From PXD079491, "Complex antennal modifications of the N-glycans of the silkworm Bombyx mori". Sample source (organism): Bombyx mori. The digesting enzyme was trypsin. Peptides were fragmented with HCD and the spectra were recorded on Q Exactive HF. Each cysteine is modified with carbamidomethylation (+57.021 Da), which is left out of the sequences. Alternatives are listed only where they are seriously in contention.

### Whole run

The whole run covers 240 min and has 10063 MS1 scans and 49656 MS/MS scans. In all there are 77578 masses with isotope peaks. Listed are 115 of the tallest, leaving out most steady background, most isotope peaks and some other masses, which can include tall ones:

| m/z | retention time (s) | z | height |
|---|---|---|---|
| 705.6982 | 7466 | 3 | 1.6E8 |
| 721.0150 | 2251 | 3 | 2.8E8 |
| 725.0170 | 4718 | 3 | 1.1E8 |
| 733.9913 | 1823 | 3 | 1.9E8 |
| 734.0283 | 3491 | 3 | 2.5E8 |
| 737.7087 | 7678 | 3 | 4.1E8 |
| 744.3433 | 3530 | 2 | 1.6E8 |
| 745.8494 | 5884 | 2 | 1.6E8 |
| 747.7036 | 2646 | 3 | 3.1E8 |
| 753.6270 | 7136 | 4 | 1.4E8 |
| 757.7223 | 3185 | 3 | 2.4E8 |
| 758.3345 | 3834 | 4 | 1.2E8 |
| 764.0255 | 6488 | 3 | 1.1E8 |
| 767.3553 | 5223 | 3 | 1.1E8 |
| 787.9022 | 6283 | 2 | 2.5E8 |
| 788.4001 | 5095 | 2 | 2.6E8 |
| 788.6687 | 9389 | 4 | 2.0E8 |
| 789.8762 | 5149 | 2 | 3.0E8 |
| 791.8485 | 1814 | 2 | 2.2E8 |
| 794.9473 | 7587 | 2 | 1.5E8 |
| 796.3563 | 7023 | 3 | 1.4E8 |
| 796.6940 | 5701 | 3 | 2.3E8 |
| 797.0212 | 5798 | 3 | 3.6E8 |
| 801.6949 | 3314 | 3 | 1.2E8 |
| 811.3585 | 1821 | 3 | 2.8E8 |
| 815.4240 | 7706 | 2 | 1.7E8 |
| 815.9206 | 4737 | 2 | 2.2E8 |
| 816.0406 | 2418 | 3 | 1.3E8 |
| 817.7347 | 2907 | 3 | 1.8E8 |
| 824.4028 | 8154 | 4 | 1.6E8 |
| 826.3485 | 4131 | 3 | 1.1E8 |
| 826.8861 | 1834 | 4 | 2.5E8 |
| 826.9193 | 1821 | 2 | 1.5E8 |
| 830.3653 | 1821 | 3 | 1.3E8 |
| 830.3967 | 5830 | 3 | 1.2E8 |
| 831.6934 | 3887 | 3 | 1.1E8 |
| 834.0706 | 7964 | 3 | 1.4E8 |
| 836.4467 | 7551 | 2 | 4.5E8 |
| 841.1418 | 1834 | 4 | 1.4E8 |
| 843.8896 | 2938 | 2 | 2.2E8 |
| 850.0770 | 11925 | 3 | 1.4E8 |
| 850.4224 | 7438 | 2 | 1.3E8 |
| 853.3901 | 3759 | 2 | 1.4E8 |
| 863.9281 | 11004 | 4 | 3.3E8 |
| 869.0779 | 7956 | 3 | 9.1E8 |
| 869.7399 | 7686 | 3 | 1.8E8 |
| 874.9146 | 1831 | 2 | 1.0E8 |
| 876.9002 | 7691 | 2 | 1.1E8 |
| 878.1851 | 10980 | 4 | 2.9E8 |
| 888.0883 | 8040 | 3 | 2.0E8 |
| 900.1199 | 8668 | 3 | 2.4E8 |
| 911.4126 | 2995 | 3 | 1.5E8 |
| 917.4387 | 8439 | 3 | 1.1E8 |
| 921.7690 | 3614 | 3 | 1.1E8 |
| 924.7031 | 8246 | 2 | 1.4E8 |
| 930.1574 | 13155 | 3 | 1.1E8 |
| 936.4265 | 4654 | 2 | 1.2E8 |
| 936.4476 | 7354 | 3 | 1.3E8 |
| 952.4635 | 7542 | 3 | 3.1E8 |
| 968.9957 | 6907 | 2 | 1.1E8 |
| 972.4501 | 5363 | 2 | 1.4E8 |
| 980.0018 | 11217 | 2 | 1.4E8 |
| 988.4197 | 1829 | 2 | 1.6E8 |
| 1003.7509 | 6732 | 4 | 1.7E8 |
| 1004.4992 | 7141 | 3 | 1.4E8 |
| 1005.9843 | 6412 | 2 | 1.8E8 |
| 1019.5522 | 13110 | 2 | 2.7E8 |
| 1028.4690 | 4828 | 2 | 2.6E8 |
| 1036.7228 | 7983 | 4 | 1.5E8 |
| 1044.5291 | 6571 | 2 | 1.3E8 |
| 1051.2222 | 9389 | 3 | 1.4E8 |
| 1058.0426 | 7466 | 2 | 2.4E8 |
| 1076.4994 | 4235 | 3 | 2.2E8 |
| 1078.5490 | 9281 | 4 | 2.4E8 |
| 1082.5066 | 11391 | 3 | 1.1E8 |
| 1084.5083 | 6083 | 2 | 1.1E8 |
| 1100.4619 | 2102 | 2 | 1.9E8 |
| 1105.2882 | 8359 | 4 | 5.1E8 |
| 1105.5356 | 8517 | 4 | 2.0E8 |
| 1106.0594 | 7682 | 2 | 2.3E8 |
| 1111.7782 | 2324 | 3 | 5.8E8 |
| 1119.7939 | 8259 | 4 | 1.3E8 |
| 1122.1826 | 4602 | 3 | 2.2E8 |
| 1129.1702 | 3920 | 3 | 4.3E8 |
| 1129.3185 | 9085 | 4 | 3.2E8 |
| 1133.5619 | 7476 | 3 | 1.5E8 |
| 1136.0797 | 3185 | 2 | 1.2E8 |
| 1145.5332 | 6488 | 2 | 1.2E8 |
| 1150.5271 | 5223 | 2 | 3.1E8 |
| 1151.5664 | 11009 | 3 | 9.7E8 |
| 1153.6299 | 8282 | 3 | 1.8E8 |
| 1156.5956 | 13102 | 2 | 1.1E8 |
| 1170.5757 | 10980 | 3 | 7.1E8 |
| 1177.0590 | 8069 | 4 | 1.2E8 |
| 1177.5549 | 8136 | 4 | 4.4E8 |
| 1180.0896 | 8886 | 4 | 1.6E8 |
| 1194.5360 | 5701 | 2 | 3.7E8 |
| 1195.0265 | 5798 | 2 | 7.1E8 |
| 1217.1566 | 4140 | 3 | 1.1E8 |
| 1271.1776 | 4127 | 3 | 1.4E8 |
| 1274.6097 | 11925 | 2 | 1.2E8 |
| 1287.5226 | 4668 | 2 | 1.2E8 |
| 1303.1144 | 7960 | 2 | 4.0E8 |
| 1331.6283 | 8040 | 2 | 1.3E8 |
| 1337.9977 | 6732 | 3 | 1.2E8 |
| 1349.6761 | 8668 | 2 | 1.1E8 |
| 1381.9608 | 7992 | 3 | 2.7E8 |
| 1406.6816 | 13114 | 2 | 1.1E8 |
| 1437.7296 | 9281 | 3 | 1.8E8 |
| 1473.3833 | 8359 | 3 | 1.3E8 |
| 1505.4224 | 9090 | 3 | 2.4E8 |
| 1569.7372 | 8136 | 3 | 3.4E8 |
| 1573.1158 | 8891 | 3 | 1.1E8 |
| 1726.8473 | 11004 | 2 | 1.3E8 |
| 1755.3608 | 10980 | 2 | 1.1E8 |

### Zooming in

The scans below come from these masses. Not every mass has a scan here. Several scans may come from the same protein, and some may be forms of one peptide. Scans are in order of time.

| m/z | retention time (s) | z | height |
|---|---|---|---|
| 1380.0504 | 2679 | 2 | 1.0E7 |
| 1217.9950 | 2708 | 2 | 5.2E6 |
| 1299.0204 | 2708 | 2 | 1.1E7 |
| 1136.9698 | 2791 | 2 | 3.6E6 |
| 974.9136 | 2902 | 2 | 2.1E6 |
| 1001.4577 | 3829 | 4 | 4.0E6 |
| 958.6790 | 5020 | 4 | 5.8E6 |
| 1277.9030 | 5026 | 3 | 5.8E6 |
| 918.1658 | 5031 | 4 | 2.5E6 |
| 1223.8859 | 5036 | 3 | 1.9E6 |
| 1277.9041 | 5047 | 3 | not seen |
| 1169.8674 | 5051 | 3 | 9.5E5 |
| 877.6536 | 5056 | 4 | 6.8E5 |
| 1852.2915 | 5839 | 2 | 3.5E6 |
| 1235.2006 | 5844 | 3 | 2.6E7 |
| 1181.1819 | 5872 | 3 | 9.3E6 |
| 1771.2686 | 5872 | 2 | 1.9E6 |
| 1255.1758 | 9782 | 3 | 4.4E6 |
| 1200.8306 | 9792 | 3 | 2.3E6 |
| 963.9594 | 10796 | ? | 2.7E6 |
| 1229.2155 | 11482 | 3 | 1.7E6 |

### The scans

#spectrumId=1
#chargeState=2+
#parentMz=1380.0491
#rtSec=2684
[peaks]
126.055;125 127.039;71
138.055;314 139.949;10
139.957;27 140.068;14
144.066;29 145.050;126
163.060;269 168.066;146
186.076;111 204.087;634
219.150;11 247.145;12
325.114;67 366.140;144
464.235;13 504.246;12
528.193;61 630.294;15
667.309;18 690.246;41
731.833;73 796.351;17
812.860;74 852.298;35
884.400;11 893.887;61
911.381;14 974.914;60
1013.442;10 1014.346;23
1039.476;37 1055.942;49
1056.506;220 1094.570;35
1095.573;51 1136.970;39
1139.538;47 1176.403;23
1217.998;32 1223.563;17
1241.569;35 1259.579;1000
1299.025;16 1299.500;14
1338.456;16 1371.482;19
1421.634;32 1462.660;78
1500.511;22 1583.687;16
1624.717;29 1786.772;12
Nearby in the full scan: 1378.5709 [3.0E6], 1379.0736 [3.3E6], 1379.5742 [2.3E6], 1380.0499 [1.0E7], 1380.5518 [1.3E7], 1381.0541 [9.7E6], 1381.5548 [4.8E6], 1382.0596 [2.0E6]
Assignment: VFEQYEN(+1702.58)K (good)
Annotated peaks: 1259.58 is Y1+; 204.09 is oxonium HexNAc; 138.06 is oxonium HexNAc fragment; 1056.51 is Y0+; 168.07 is oxonium HexNAc-2H2O; 366.14 is oxonium HexHexNAc; 186.08 is oxonium HexNAc-H2O; 1462.66 is Y2+; 812.86 is Y3++; 731.83 is Y2++; 893.89 is Y4++; 528.19 is oxonium Hex2HexNAc; 974.91 is Y5++; 1624.72 is Y3+; 144.07 is oxonium HexNAc fragment; 667.31 is b5+; 796.35 is b6+; 630.29 is Y1++; 504.25 is b4+; 1786.77 is Y4+; 247.15 is b2+; 219.15 is a2+

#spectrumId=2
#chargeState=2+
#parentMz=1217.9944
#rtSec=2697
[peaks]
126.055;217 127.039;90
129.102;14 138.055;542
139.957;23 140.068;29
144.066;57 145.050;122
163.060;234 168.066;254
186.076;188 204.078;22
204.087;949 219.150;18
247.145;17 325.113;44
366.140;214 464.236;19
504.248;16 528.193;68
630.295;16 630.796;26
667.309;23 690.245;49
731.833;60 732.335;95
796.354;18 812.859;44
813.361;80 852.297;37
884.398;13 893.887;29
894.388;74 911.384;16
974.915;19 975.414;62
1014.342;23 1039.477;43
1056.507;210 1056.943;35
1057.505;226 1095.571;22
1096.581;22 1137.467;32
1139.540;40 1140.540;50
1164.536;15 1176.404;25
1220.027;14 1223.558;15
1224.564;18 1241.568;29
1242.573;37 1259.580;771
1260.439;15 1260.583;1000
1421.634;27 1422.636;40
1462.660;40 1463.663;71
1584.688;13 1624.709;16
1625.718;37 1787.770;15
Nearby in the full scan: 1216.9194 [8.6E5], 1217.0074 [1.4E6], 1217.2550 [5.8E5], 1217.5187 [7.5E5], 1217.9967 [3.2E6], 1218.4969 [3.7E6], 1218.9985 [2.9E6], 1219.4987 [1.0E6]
Assignment: VFEQYEN(+1378.48)K (good)
Annotated peaks: 1260.58 is Y1+ isotope; 204.09 is oxonium HexNAc; 1259.58 is Y1+; 138.06 is oxonium HexNAc fragment; 168.07 is oxonium HexNAc-2H2O; 1057.51 is Y0+ isotope; 366.14 is oxonium HexHexNAc; 1056.51 is Y0+; 186.08 is oxonium HexNAc-H2O; 732.34 is Y2++ isotope; 813.36 is Y3++ isotope; 1463.66 is Y2+ isotope; 528.19 is oxonium Hex2HexNAc; 731.83 is Y2++; 144.07 is oxonium HexNAc fragment; 812.86 is Y3++; 1462.66 is Y2+; 893.89 is Y4++; 667.31 is b5+; 974.92 is Y5++; 796.35 is b6+; 219.15 is a2+; 247.15 is b2+; 630.30 is Y1++; 1624.71 is Y3+; 504.25 is b4+; 129.10 is y1-H2O+

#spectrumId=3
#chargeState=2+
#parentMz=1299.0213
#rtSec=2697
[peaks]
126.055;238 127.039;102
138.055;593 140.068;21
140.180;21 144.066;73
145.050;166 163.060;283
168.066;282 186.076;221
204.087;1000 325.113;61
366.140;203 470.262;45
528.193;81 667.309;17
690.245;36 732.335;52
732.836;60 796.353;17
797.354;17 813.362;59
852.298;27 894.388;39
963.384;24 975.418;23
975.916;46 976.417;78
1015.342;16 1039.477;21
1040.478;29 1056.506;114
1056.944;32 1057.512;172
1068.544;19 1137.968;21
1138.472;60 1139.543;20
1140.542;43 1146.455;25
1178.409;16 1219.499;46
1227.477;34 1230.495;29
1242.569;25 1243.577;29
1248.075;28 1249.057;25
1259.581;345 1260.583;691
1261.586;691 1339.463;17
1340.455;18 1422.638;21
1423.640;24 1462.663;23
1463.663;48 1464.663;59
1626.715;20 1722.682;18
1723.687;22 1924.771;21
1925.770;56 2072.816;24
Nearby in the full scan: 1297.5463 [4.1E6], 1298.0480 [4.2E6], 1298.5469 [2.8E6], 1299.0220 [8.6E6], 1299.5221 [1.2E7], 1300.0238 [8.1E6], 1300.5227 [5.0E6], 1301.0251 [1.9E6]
Assignment: VFEQYEN(+1540.53)K (good)
Annotated peaks: 204.09 is oxonium HexNAc; 138.06 is oxonium HexNAc fragment; 1259.58 is Y1+; 168.07 is oxonium HexNAc-2H2O; 186.08 is oxonium HexNAc-H2O; 366.14 is oxonium HexHexNAc; 1056.51 is Y0+; 528.19 is oxonium Hex2HexNAc; 144.07 is oxonium HexNAc fragment; 1462.66 is Y2+; 667.31 is b5+; 797.35 is b6+ isotope; 796.35 is b6+

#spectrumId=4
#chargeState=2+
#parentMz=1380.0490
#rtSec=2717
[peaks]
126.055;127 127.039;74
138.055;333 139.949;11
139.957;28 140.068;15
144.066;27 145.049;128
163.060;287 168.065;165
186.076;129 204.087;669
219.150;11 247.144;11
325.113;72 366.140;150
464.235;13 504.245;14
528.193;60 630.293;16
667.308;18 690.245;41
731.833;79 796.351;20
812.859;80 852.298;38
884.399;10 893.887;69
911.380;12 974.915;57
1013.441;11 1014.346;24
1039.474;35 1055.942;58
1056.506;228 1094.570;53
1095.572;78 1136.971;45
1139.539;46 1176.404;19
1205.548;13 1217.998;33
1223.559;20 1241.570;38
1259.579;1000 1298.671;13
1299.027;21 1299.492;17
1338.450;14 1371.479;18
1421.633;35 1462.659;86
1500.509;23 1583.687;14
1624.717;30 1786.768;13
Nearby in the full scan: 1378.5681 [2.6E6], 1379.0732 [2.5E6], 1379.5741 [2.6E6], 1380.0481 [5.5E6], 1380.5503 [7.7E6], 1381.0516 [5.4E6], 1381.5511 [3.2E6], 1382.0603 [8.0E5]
Assignment: VFEQYEN(+1702.58)K (good)
Annotated peaks: 1259.58 is Y1+; 204.09 is oxonium HexNAc; 138.06 is oxonium HexNAc fragment; 1056.51 is Y0+; 168.07 is oxonium HexNAc-2H2O; 366.14 is oxonium HexHexNAc; 186.08 is oxonium HexNAc-H2O; 1462.66 is Y2+; 812.86 is Y3++; 731.83 is Y2++; 893.89 is Y4++; 528.19 is oxonium Hex2HexNAc; 974.92 is Y5++; 1624.72 is Y3+; 144.07 is oxonium HexNAc fragment; 796.35 is b6+; 667.31 is b5+; 630.29 is Y1++; 504.25 is b4+; 1786.77 is Y4+; 247.14 is b2+; 219.15 is a2+

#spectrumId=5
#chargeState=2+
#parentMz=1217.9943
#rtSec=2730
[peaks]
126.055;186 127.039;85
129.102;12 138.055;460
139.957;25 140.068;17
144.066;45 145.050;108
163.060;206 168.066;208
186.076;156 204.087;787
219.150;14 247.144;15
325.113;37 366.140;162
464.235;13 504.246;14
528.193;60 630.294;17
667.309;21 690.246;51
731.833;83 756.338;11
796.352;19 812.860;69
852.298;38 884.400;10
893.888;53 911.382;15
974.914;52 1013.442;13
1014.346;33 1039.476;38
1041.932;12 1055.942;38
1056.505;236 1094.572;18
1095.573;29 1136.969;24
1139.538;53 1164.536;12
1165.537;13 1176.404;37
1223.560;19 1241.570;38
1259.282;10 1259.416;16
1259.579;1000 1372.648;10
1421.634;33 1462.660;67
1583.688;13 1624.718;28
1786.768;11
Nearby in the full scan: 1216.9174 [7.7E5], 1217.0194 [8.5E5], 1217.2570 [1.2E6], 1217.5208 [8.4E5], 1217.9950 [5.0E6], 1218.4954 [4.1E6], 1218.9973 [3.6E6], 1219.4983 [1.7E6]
Assignment: VFEQYEN(+1378.48)K (good)
Annotated peaks: 1259.58 is Y1+; 204.09 is oxonium HexNAc; 138.06 is oxonium HexNAc fragment; 1056.51 is Y0+; 168.07 is oxonium HexNAc-2H2O; 366.14 is oxonium HexHexNAc; 186.08 is oxonium HexNAc-H2O; 731.83 is Y2++; 812.86 is Y3++; 1462.66 is Y2+; 528.19 is oxonium Hex2HexNAc; 893.89 is Y4++; 974.91 is Y5++; 144.07 is oxonium HexNAc fragment; 1624.72 is Y3+; 667.31 is b5+; 796.35 is b6+; 630.29 is Y1++; 247.14 is b2+; 219.15 is a2+; 504.25 is b4+; 129.10 is y1-H2O+; 1786.77 is Y4+

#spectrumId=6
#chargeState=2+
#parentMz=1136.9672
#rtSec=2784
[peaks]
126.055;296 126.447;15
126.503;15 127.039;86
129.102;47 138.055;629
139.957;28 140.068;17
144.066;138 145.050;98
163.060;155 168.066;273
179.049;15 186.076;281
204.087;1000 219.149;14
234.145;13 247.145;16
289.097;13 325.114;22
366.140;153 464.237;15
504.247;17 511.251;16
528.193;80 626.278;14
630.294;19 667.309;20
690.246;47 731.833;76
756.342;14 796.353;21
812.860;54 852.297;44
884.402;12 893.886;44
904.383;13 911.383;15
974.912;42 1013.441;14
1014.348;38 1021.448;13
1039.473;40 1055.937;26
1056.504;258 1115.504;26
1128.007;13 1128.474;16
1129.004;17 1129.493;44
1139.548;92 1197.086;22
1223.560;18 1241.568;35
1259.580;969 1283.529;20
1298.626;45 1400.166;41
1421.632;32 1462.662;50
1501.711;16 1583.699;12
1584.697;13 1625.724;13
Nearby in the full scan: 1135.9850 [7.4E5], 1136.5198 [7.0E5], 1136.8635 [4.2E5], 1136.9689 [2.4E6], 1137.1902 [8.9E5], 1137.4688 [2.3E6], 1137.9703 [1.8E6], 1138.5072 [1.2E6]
Assignment: VFEQYEN(+1216.42)K (good)
Annotated peaks: 204.09 is oxonium HexNAc; 1259.58 is Y1+; 138.06 is oxonium HexNAc fragment; 186.08 is oxonium HexNAc-H2O; 168.07 is oxonium HexNAc-2H2O; 1056.50 is Y0+; 366.14 is oxonium HexHexNAc; 144.07 is oxonium HexNAc fragment; 528.19 is oxonium Hex2HexNAc; 731.83 is Y2++; 812.86 is Y3++; 1462.66 is Y2+; 129.10 is y1-H2O+; 893.89 is Y4++; 974.91 is Y5++; 796.35 is b6+; 667.31 is b5+; 630.29 is Y1++; 504.25 is b4+; 247.15 is b2+; 219.15 is a2+

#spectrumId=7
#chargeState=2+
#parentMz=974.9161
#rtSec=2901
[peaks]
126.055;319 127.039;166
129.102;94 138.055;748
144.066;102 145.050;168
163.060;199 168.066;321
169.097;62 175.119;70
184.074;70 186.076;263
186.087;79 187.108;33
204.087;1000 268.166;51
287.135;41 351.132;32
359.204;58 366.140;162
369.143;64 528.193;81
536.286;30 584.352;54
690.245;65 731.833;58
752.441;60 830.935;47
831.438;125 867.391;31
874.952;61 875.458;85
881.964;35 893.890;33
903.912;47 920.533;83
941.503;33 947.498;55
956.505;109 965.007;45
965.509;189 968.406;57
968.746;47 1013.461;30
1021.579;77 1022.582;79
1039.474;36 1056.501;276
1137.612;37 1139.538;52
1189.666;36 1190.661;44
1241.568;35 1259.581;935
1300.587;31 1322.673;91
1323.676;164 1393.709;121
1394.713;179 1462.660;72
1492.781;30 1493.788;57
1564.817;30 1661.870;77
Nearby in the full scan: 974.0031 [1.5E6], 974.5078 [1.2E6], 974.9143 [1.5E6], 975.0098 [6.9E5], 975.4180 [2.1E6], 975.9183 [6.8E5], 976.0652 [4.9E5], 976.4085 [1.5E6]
Assignment: unidentified

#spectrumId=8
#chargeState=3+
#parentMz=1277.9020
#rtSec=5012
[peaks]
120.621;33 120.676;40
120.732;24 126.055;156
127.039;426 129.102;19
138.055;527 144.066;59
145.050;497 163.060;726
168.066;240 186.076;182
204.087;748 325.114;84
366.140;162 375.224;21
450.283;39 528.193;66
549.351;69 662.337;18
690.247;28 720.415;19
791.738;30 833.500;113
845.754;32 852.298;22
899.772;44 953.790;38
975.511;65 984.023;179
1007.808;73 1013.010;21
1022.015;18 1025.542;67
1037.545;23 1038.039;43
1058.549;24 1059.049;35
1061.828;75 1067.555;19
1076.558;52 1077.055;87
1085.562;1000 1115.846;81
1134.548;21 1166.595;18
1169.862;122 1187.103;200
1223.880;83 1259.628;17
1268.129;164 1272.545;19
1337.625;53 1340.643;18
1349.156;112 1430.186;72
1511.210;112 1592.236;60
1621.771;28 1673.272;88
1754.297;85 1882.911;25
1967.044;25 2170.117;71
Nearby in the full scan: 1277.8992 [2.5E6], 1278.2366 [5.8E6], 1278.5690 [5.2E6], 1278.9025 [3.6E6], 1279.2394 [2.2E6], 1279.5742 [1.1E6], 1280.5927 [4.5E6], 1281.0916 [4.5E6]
Assignment: KAIHVGNLPFNN(+1864.63)GTEVEK (good)
Annotated peaks: 1085.56 is Y1++; 204.09 is oxonium HexNAc; 138.06 is oxonium HexNAc fragment; 168.07 is oxonium HexNAc-2H2O; 1187.10 is Y2++; 186.08 is oxonium HexNAc-H2O; 984.02 is Y0++; 1268.13 is Y3++; 366.14 is oxonium HexHexNAc; 833.50 is b8+; 1349.16 is Y4++; 1430.19 is Y5++; 2170.12 is Y1+; 549.35 is b5+; 528.19 is oxonium Hex2HexNAc; 144.07 is oxonium HexNAc fragment; 899.77 is Y4+++; 450.28 is b4+; 953.79 is Y5+++; 845.75 is Y3+++; 791.74 is Y2+++; 1967.04 is Y0+; 1134.55 is y10+; 375.22 is y3+; 720.42 is b7+; 129.10 is y1-H2O+; 662.34 is y6+

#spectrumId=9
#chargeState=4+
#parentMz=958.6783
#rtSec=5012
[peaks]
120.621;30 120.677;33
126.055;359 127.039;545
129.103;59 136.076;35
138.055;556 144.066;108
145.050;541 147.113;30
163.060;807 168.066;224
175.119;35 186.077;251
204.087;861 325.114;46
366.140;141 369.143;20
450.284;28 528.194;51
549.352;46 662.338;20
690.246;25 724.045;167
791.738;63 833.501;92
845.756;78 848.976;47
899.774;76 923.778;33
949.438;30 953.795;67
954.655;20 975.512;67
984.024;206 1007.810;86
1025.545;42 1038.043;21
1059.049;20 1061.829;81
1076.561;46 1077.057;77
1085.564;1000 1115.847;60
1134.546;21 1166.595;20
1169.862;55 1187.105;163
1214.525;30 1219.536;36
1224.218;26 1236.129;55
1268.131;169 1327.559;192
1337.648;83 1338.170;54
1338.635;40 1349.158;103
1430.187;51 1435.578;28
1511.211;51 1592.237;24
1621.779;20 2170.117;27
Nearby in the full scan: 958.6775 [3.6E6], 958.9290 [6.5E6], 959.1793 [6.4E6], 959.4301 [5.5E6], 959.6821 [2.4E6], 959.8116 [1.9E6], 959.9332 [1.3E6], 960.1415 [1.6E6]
Assignment: KAIHVGNLPFNN(+1864.63)GTEVEK (good)
Annotated peaks: 1085.56 is Y1++; 204.09 is oxonium HexNAc; 138.06 is oxonium HexNAc fragment; 186.08 is oxonium HexNAc-H2O; 168.07 is oxonium HexNAc-2H2O; 984.02 is Y0++; 1268.13 is Y3++; 724.05 is Y1+++; 1187.11 is Y2++; 366.14 is oxonium HexHexNAc; 144.07 is oxonium HexNAc fragment; 1349.16 is Y4++; 833.50 is b8+; 845.76 is Y3+++; 899.77 is Y4+++; 953.80 is Y5+++; 791.74 is Y2+++; 129.10 is y1-H2O+; 1430.19 is Y5++; 528.19 is oxonium Hex2HexNAc; 549.35 is b5+; 147.11 is y1+; 450.28 is b4+; 2170.12 is Y1+; 1134.55 is y10+; 662.34 is y6+

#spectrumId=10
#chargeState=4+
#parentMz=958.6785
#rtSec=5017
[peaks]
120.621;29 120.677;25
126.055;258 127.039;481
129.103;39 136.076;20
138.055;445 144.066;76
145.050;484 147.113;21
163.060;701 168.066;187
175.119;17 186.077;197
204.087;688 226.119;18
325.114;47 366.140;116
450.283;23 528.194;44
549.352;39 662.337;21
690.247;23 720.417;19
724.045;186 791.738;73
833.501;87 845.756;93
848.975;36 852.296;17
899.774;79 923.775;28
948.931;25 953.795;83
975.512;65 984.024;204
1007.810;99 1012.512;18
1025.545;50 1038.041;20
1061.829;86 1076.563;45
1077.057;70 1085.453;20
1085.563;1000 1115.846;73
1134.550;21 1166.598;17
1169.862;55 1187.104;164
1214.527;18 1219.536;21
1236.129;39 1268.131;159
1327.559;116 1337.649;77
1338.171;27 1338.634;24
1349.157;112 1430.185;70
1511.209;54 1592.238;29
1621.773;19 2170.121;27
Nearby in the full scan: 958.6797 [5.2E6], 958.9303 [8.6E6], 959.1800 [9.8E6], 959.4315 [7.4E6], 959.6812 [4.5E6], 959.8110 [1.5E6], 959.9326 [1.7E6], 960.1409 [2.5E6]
Assignment: KAIHVGNLPFNN(+1864.63)GTEVEK (good)
Annotated peaks: 1085.56 is Y1++; 204.09 is oxonium HexNAc; 138.06 is oxonium HexNAc fragment; 984.02 is Y0++; 186.08 is oxonium HexNAc-H2O; 168.07 is oxonium HexNAc-2H2O; 724.05 is Y1+++; 1187.10 is Y2++; 1268.13 is Y3++; 366.14 is oxonium HexHexNAc; 1349.16 is Y4++; 845.76 is Y3+++; 833.50 is b8+; 953.80 is Y5+++; 899.77 is Y4+++; 144.07 is oxonium HexNAc fragment; 791.74 is Y2+++; 1430.19 is Y5++; 528.19 is oxonium Hex2HexNAc; 549.35 is b5+; 129.10 is y1-H2O+; 2170.12 is Y1+; 450.28 is b4+; 1134.55 is y10+; 147.11 is y1+; 662.34 is y6+; 720.42 is b7+

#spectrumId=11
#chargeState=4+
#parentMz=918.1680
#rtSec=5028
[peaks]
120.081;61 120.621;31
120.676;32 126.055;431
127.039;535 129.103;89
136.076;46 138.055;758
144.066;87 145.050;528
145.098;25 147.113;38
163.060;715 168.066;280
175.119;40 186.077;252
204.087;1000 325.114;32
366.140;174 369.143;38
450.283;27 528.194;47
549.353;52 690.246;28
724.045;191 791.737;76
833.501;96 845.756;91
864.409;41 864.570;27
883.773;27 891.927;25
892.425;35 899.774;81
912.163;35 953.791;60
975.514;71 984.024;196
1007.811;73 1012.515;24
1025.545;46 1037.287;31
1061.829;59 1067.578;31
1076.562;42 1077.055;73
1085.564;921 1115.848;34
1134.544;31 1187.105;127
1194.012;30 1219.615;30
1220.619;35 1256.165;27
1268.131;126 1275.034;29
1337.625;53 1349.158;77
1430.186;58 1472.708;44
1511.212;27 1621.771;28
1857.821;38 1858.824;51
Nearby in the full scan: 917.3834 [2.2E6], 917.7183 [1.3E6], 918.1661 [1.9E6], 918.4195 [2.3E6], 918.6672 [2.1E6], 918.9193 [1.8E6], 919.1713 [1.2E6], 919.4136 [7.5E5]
Assignment: KAIHVGNLPFNNGTEVEK with an N-glycan of about 1703 Da, composition not settled (good)
Annotated peaks: 204.09 is oxonium HexNAc; 1085.56 is Y1++; 138.06 is oxonium HexNAc fragment; 168.07 is oxonium HexNAc-2H2O; 186.08 is oxonium HexNAc-H2O; 984.02 is Y0++; 724.05 is Y1+++; 366.14 is oxonium HexHexNAc; 1187.11 is Y2++; 1268.13 is Y3++; 833.50 is b8+; 845.76 is Y3+++; 129.10 is y1-H2O+; 144.07 is oxonium HexNAc fragment; 899.77 is Y4+++; 1349.16 is Y4++; 791.74 is Y2+++; 120.08 is imm. F; 953.79 is Y5+++; 1430.19 is Y5++; 549.35 is b5+; 528.19 is oxonium Hex2HexNAc; 147.11 is y1+; 1134.54 is y10+; 450.28 is b4+

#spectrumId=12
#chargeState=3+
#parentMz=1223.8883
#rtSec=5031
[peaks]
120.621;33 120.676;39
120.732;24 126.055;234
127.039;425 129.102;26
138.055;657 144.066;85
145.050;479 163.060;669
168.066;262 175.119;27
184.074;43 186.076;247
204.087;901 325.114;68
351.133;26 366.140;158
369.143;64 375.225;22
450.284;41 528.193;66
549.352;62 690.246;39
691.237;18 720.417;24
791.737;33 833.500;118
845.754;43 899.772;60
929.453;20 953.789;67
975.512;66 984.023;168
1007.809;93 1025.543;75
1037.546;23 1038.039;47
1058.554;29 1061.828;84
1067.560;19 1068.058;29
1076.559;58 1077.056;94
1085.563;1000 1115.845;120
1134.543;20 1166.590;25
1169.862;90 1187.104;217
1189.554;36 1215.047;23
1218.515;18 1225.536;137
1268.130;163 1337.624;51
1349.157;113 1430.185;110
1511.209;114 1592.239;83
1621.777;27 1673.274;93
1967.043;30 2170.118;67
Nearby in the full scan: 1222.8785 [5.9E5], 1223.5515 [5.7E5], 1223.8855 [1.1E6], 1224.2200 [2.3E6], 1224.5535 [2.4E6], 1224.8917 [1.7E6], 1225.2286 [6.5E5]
Assignment: KAIHVGNLPFNNGTEVEK with an N-glycan of about 1703 Da, composition not settled (good)
Annotated peaks: 1085.56 is Y1++; 204.09 is oxonium HexNAc; 138.06 is oxonium HexNAc fragment; 168.07 is oxonium HexNAc-2H2O; 186.08 is oxonium HexNAc-H2O; 1187.10 is Y2++; 984.02 is Y0++; 1268.13 is Y3++; 366.14 is oxonium HexHexNAc; 833.50 is b8+; 1349.16 is Y4++; 1430.19 is Y5++; 144.07 is oxonium HexNAc fragment; 2170.12 is Y1+; 953.79 is Y5+++; 528.19 is oxonium Hex2HexNAc; 549.35 is b5+; 899.77 is Y4+++; 845.75 is Y3+++; 450.28 is b4+; 791.74 is Y2+++; 1967.04 is Y0+; 129.10 is y1-H2O+; 720.42 is b7+; 375.23 is y3+; 1134.54 is y10+

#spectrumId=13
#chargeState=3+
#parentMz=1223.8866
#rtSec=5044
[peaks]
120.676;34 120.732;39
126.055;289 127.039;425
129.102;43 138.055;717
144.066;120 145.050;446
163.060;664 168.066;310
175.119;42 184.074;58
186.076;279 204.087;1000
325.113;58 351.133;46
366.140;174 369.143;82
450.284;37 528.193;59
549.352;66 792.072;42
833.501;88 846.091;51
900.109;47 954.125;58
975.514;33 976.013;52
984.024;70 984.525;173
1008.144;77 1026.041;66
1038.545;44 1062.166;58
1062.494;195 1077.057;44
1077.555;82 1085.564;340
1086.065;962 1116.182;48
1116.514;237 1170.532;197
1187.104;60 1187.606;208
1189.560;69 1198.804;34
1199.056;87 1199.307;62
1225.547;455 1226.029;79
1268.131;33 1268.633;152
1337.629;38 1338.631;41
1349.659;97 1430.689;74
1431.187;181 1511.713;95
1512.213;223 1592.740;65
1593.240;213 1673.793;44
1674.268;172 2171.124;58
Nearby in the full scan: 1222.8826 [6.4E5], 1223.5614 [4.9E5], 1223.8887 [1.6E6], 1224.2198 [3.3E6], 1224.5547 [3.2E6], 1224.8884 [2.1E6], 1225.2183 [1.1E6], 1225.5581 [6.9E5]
Assignment: no confident match

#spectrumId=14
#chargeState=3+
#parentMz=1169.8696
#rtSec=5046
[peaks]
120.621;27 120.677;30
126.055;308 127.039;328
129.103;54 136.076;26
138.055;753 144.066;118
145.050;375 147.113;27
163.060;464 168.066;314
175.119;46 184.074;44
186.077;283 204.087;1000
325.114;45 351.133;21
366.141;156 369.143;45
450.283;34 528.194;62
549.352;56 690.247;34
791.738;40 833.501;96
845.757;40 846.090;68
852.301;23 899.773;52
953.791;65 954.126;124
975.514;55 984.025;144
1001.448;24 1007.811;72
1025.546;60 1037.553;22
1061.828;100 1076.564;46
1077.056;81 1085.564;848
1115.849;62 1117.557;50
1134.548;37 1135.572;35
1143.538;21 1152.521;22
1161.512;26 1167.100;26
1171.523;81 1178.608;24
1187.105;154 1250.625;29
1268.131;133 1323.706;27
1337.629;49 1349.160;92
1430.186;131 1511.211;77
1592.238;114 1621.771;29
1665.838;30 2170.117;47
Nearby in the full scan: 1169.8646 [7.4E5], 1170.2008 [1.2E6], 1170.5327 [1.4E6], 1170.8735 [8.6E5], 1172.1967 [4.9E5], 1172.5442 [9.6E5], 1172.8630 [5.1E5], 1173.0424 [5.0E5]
Assignment: KAIHVGNLPFNNGTEVEK carrying about 1541 Da of N-glycan of unsettled composition (good)
Annotated peaks: 204.09 is oxonium HexNAc; 1085.56 is Y1++; 138.06 is oxonium HexNAc fragment; 168.07 is oxonium HexNAc-2H2O; 186.08 is oxonium HexNAc-H2O; 366.14 is oxonium HexHexNAc; 1187.11 is Y2++; 984.03 is Y0++; 1268.13 is Y3++; 1430.19 is Y5++; 954.13 is Y5+++ isotope; 144.07 is oxonium HexNAc fragment; 833.50 is b8+; 1349.16 is Y4++; 846.09 is Y3+++ isotope; 953.79 is Y5+++; 528.19 is oxonium Hex2HexNAc; 549.35 is b5+; 129.10 is y1-H2O+; 899.77 is Y4+++; 2170.12 is Y1+; 845.76 is Y3+++; 791.74 is Y2+++; 1134.55 is y10+; 450.28 is b4+; 147.11 is y1+

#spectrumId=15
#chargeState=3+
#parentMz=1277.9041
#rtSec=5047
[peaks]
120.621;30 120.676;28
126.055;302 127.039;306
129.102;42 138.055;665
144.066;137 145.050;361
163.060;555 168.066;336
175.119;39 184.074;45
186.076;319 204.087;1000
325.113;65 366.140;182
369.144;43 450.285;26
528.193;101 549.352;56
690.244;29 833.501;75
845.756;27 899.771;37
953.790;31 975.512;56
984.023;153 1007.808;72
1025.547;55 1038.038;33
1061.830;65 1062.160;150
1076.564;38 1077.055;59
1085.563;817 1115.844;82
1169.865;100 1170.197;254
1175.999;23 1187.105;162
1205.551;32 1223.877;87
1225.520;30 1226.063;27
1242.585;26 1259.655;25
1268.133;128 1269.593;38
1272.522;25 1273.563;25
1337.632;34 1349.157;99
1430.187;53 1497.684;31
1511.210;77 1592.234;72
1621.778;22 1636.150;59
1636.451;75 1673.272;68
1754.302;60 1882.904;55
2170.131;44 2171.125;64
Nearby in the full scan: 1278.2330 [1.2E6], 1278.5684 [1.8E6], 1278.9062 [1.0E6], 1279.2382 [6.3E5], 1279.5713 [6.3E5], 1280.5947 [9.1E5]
Assignment: no confident match

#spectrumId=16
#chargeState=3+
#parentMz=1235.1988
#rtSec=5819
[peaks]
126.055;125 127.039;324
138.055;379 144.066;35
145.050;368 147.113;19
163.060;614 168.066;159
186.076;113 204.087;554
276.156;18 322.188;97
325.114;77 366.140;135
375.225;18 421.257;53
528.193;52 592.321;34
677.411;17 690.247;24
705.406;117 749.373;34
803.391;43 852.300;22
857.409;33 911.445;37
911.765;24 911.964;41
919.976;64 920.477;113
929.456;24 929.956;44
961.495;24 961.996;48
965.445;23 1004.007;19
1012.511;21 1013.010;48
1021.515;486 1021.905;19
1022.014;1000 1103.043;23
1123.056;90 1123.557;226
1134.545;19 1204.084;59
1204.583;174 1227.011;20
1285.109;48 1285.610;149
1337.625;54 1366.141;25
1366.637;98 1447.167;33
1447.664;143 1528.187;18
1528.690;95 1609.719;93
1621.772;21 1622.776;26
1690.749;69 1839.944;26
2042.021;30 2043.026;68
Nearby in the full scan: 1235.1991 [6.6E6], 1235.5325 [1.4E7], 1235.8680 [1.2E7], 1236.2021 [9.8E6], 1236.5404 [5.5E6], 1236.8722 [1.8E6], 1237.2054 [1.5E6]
Assignment: AIHVGNLPFNN(+1864.63)GTEVEK (good)
Annotated peaks: 1022.01 is Y1++ isotope; 204.09 is oxonium HexNAc; 1021.52 is Y1++; 138.06 is oxonium HexNAc fragment; 1123.56 is Y2++ isotope; 168.07 is oxonium HexNAc-2H2O; 366.14 is oxonium HexHexNAc; 705.41 is b7+; 186.08 is oxonium HexNAc-H2O; 920.48 is Y0++ isotope; 322.19 is b3+; 1123.06 is Y2++; 2043.03 is Y1+ isotope; 919.98 is Y0++; 1204.08 is Y3++; 421.26 is b4+; 528.19 is oxonium Hex2HexNAc; 1285.11 is Y4++; 144.07 is oxonium HexNAc fragment; 592.32 is b6+; 2042.02 is Y1+; 1366.14 is Y5++; 1134.55 is y10+; 147.11 is y1+; 276.16 is y2+; 375.23 is y3+; 677.41 is a7+

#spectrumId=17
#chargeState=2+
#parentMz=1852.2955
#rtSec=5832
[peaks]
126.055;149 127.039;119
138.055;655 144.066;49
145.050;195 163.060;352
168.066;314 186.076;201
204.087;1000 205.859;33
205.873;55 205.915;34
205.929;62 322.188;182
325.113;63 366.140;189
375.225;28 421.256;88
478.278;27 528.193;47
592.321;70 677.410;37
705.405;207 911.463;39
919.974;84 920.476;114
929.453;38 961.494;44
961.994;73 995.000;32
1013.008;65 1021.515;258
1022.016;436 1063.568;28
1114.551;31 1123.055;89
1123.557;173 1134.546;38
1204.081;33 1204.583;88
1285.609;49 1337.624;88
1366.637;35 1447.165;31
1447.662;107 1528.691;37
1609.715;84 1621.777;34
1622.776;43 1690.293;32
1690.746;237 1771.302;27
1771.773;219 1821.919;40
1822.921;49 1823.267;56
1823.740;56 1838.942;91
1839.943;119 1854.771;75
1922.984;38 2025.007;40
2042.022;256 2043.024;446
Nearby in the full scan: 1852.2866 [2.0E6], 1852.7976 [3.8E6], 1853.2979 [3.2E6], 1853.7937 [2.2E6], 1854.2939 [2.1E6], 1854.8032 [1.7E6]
Assignment: AIHVGNLPFNN(+1864.63)GTEVEK (good)
Annotated peaks: 204.09 is oxonium HexNAc; 138.06 is oxonium HexNAc fragment; 2043.02 is Y1+ isotope; 1022.02 is Y1++ isotope; 168.07 is oxonium HexNAc-2H2O; 1021.52 is Y1++; 2042.02 is Y1+; 705.41 is b7+; 186.08 is oxonium HexNAc-H2O; 366.14 is oxonium HexHexNAc; 322.19 is b3+; 1123.56 is Y2++ isotope; 1839.94 is Y0+ isotope; 920.48 is Y0++ isotope; 1838.94 is Y0+; 1123.06 is Y2++; 1204.58 is Y3++ isotope; 421.26 is b4+; 919.97 is Y0++; 592.32 is b6+; 144.07 is oxonium HexNAc fragment; 528.19 is oxonium Hex2HexNAc; 1134.55 is y10+; 677.41 is a7+; 1204.08 is Y3++; 375.23 is y3+; 1063.57 is b10+; 478.28 is b5+

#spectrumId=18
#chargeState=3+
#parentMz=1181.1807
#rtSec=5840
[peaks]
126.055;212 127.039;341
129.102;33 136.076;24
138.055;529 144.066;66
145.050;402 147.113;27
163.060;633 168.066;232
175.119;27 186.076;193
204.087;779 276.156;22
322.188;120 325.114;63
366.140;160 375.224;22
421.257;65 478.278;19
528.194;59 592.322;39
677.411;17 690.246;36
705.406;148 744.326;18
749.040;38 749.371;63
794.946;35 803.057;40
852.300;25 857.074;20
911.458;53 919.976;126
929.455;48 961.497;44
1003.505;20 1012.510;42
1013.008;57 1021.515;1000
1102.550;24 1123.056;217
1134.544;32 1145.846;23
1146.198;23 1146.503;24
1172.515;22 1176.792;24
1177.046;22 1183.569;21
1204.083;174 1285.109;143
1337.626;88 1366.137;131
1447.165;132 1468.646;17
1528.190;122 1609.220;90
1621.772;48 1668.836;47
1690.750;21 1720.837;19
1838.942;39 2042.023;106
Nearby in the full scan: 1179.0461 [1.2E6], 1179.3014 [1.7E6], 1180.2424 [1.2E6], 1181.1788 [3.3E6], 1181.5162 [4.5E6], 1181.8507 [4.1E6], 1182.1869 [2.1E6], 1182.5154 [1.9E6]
Assignment: AIHVGNLPFNN(+1702.58)GTEVEK (good)
Annotated peaks: 1021.52 is Y1++; 204.09 is oxonium HexNAc; 138.06 is oxonium HexNAc fragment; 168.07 is oxonium HexNAc-2H2O; 1123.06 is Y2++; 186.08 is oxonium HexNAc-H2O; 1204.08 is Y3++; 366.14 is oxonium HexHexNAc; 705.41 is b7+; 1285.11 is Y4++; 1366.14 is Y5++; 919.98 is Y0++; 322.19 is b3+; 2042.02 is Y1+; 144.07 is oxonium HexNAc fragment; 421.26 is b4+; 749.37 is Y2+++ isotope; 528.19 is oxonium Hex2HexNAc; 803.06 is Y3+++; 1838.94 is Y0+; 592.32 is b6+; 749.04 is Y2+++; 129.10 is y1-H2O+; 1134.54 is y10+; 147.11 is y1+; 276.16 is y2+; 375.22 is y3+; 857.07 is Y4+++; 478.28 is b5+; 677.41 is a7+

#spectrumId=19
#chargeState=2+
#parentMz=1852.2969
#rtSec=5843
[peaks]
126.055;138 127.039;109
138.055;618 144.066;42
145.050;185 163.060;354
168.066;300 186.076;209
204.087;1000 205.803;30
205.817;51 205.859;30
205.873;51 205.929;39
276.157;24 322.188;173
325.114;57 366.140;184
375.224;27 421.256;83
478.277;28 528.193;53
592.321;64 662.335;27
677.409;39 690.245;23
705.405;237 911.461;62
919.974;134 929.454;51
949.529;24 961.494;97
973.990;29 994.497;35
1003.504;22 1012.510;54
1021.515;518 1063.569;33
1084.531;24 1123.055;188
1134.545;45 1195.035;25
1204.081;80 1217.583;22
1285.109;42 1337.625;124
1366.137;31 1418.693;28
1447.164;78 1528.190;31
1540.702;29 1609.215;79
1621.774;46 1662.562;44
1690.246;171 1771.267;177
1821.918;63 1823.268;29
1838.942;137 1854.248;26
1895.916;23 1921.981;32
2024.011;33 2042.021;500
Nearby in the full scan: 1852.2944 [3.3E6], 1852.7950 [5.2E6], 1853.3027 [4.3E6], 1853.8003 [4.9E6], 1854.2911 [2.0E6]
Assignment: AIHVGNLPFNN(+1864.63)GTEVEK (good)
Annotated peaks: 204.09 is oxonium HexNAc; 138.06 is oxonium HexNAc fragment; 1021.52 is Y1++; 2042.02 is Y1+; 168.07 is oxonium HexNAc-2H2O; 705.41 is b7+; 186.08 is oxonium HexNAc-H2O; 1123.06 is Y2++; 366.14 is oxonium HexHexNAc; 322.19 is b3+; 1838.94 is Y0+; 919.97 is Y0++; 421.26 is b4+; 1204.08 is Y3++; 592.32 is b6+; 528.19 is oxonium Hex2HexNAc; 1134.55 is y10+; 1285.11 is Y4++; 144.07 is oxonium HexNAc fragment; 677.41 is a7+; 1063.57 is b10+; 1366.14 is Y5++; 478.28 is b5+; 1418.69 is y13+; 375.22 is y3+; 662.34 is y6+; 276.16 is y2+; 949.53 is b9+

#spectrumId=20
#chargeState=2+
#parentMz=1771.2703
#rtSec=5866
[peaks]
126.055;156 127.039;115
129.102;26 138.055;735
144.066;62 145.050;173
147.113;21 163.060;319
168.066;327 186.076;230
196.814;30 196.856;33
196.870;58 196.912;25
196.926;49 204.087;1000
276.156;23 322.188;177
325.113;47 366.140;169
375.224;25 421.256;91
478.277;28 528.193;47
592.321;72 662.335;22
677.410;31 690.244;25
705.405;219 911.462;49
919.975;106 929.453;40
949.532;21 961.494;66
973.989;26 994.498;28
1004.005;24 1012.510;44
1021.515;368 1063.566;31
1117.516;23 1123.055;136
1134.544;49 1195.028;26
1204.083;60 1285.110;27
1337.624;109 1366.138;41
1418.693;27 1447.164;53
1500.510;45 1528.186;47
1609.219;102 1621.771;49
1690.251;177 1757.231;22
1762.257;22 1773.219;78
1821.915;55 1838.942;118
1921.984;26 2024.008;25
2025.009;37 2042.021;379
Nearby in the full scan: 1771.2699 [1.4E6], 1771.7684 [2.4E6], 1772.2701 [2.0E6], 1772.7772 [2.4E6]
Assignment: AIHVGNLPFNN(+1702.58)GTEVEK (good)
Annotated peaks: 204.09 is oxonium HexNAc; 138.06 is oxonium HexNAc fragment; 2042.02 is Y1+; 1021.52 is Y1++; 168.07 is oxonium HexNAc-2H2O; 186.08 is oxonium HexNAc-H2O; 705.41 is b7+; 322.19 is b3+; 366.14 is oxonium HexHexNAc; 1123.06 is Y2++; 1838.94 is Y0+; 919.98 is Y0++; 421.26 is b4+; 592.32 is b6+; 144.07 is oxonium HexNAc fragment; 1204.08 is Y3++; 1134.54 is y10+; 528.19 is oxonium Hex2HexNAc; 1366.14 is Y5++; 1063.57 is b10+; 677.41 is a7+; 478.28 is b5+; 1285.11 is Y4++; 1418.69 is y13+; 129.10 is y1-H2O+; 375.22 is y3+; 276.16 is y2+; 1117.52 is y10-NH3+; 662.34 is y6+; 949.53 is b9+; 147.11 is y1+

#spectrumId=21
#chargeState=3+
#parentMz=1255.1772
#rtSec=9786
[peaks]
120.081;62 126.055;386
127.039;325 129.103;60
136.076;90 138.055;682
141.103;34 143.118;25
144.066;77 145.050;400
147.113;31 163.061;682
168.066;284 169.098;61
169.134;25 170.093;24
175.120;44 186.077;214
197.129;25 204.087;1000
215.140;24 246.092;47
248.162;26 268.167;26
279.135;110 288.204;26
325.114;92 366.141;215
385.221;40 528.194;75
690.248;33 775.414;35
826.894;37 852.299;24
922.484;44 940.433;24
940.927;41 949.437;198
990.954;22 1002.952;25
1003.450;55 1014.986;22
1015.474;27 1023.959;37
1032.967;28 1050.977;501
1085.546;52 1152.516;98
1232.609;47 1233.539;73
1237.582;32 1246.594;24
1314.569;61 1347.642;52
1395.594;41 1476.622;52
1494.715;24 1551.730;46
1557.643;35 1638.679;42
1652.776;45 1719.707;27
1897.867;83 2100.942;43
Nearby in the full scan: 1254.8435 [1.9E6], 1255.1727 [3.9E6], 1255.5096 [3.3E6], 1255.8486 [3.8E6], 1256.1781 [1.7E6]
Assignment: N(+1864.63)MTGFDFYFNYLHTK via the M+1 peak (good)
Annotated peaks: 204.09 is oxonium HexNAc; 138.06 is oxonium HexNAc fragment; 1050.98 is Y1++; 168.07 is oxonium HexNAc-2H2O; 366.14 is oxonium HexHexNAc; 186.08 is oxonium HexNAc-H2O; 949.44 is Y0++; 1152.52 is Y2++; 136.08 is imm. Y; 1897.87 is Y0+; 144.07 is oxonium HexNAc fragment; 528.19 is oxonium Hex2HexNAc; 1233.54 is Y3++; 120.08 is imm. F; 1314.57 is Y4++; 129.10 is y1-H2O+; 1347.64 is y10+; 1085.55 is y8+; 246.09 is b2+; 1232.61 is y9+; 1551.73 is y12+; 1652.78 is y13+; 922.48 is y7+; 2100.94 is Y1+; 1395.59 is Y5++; 385.22 is y3+; 826.89 is y13++; 775.41 is y6+; 147.11 is y1+; 248.16 is y2+; 1494.72 is y11+

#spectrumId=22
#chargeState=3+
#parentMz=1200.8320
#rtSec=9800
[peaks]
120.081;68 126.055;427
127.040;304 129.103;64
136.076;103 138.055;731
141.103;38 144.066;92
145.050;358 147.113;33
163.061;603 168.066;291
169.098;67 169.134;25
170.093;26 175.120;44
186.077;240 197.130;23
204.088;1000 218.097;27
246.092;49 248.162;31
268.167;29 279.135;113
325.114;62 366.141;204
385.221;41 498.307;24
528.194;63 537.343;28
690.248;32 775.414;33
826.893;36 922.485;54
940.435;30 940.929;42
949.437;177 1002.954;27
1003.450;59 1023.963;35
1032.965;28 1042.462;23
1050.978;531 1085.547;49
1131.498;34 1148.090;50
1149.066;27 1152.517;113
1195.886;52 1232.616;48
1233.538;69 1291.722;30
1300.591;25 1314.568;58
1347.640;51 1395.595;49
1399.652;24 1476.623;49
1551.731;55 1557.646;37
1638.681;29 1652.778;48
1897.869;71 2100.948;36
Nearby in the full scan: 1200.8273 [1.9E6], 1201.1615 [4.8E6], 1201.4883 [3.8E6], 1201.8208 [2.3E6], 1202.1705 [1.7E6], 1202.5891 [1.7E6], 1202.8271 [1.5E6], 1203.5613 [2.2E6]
Assignment: NMTGFDFYFNYLHTK with an N-glycan of about 1703 Da, composition not settled (good)
Annotated peaks: 204.09 is oxonium HexNAc; 138.06 is oxonium HexNAc fragment; 1050.98 is Y1++; 168.07 is oxonium HexNAc-2H2O; 186.08 is oxonium HexNAc-H2O; 366.14 is oxonium HexHexNAc; 949.44 is Y0++; 1152.52 is Y2++; 136.08 is imm. Y; 144.07 is oxonium HexNAc fragment; 1897.87 is Y0+; 1233.54 is Y3++; 120.08 is imm. F; 129.10 is y1-H2O+; 528.19 is oxonium Hex2HexNAc; 1314.57 is Y4++; 1551.73 is y12+; 922.49 is y7+; 1347.64 is y10+; 246.09 is b2+; 1085.55 is y8+; 1395.60 is Y5++; 1652.78 is y13+; 1232.62 is y9+; 385.22 is y3+; 826.89 is y13++; 2100.95 is Y1+; 775.41 is y6+; 147.11 is y1+; 248.16 is y2+; 218.10 is a2+; 498.31 is y4+

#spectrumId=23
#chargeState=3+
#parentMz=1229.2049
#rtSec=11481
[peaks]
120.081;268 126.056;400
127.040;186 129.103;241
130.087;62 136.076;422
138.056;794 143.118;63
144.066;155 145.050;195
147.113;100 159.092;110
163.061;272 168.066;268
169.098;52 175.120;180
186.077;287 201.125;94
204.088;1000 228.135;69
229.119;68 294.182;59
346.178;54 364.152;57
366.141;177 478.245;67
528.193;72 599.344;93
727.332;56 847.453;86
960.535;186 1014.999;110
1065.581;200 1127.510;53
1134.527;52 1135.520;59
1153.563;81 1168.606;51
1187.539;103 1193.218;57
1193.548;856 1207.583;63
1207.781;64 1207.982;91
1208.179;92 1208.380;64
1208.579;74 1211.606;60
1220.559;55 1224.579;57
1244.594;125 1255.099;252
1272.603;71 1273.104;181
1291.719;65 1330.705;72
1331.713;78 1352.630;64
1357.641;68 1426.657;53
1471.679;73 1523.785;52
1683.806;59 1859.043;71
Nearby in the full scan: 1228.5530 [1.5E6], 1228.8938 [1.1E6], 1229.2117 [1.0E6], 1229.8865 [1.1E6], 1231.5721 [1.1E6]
Assignment: unknown

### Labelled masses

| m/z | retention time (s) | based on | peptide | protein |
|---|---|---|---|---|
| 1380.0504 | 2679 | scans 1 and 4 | VFEQYEN(+1702.58)K | Carboxypeptidase (A0A8R1WLE0) |
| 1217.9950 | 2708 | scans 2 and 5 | VFEQYEN(+1378.48)K | Carboxypeptidase (A0A8R1WLE0) |
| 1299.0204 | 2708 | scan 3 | VFEQYEN(+1540.53)K | Carboxypeptidase (A0A8R1WLE0) |
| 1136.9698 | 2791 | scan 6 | VFEQYEN(+1216.42)K | Carboxypeptidase (A0A8R1WLE0) |
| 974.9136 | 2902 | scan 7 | unlabelled | - |
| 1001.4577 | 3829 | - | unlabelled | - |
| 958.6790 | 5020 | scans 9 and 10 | KAIHVGNLPFNN(+1864.63)GTEVEK | Carboxypeptidase (A0A8R1WLE0) |
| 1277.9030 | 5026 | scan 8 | KAIHVGNLPFNN(+1864.63)GTEVEK | Carboxypeptidase (A0A8R1WLE0) |
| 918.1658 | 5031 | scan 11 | KAIHVGNLPFNNGTEVEK with an N-glycan of about 1703 Da, composition not settled | Carboxypeptidase (A0A8R1WLE0) |
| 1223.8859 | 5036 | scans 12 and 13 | KAIHVGNLPFNNGTEVEK with an N-glycan of about 1703 Da, composition not settled | Carboxypeptidase (A0A8R1WLE0) |
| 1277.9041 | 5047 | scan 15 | unlabelled | - |
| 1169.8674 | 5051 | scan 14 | KAIHVGNLPFNNGTEVEK carrying about 1541 Da of N-glycan of unsettled composition | Carboxypeptidase (A0A8R1WLE0) |
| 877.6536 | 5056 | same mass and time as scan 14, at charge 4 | KAIHVGNLPFNNGTEVEK carrying about 1541 Da of N-glycan of unsettled composition | Carboxypeptidase (A0A8R1WLE0) |
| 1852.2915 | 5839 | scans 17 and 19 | AIHVGNLPFNN(+1864.63)GTEVEK | Carboxypeptidase (A0A8R1WLE0) |
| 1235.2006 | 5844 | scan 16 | AIHVGNLPFNN(+1864.63)GTEVEK | Carboxypeptidase (A0A8R1WLE0) |
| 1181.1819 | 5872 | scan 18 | AIHVGNLPFNN(+1702.58)GTEVEK | Carboxypeptidase (A0A8R1WLE0) |
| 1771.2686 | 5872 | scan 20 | AIHVGNLPFNN(+1702.58)GTEVEK | Carboxypeptidase (A0A8R1WLE0) |
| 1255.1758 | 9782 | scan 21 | N(+1864.63)MTGFDFYFNYLHTK via the M+1 peak | Carboxypeptidase (A0A8R1WLE0) |
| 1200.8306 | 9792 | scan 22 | NMTGFDFYFNYLHTK carrying about 1703 Da of N-glycan of unsettled composition | Carboxypeptidase (A0A8R1WLE0) |
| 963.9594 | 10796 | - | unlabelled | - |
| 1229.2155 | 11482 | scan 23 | unlabelled | - |

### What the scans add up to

- Scans 1, 2, 3, 4, 5, 6, 8, 9, 10, 11, 12, 14, 16, 17, 18, 19, 20, 21 and 22: 4 peptides of Carboxypeptidase (101740973, A0A8R1WLE0). These scans cover residues 260-267, 301-315 and 334-351 of its 475 residues.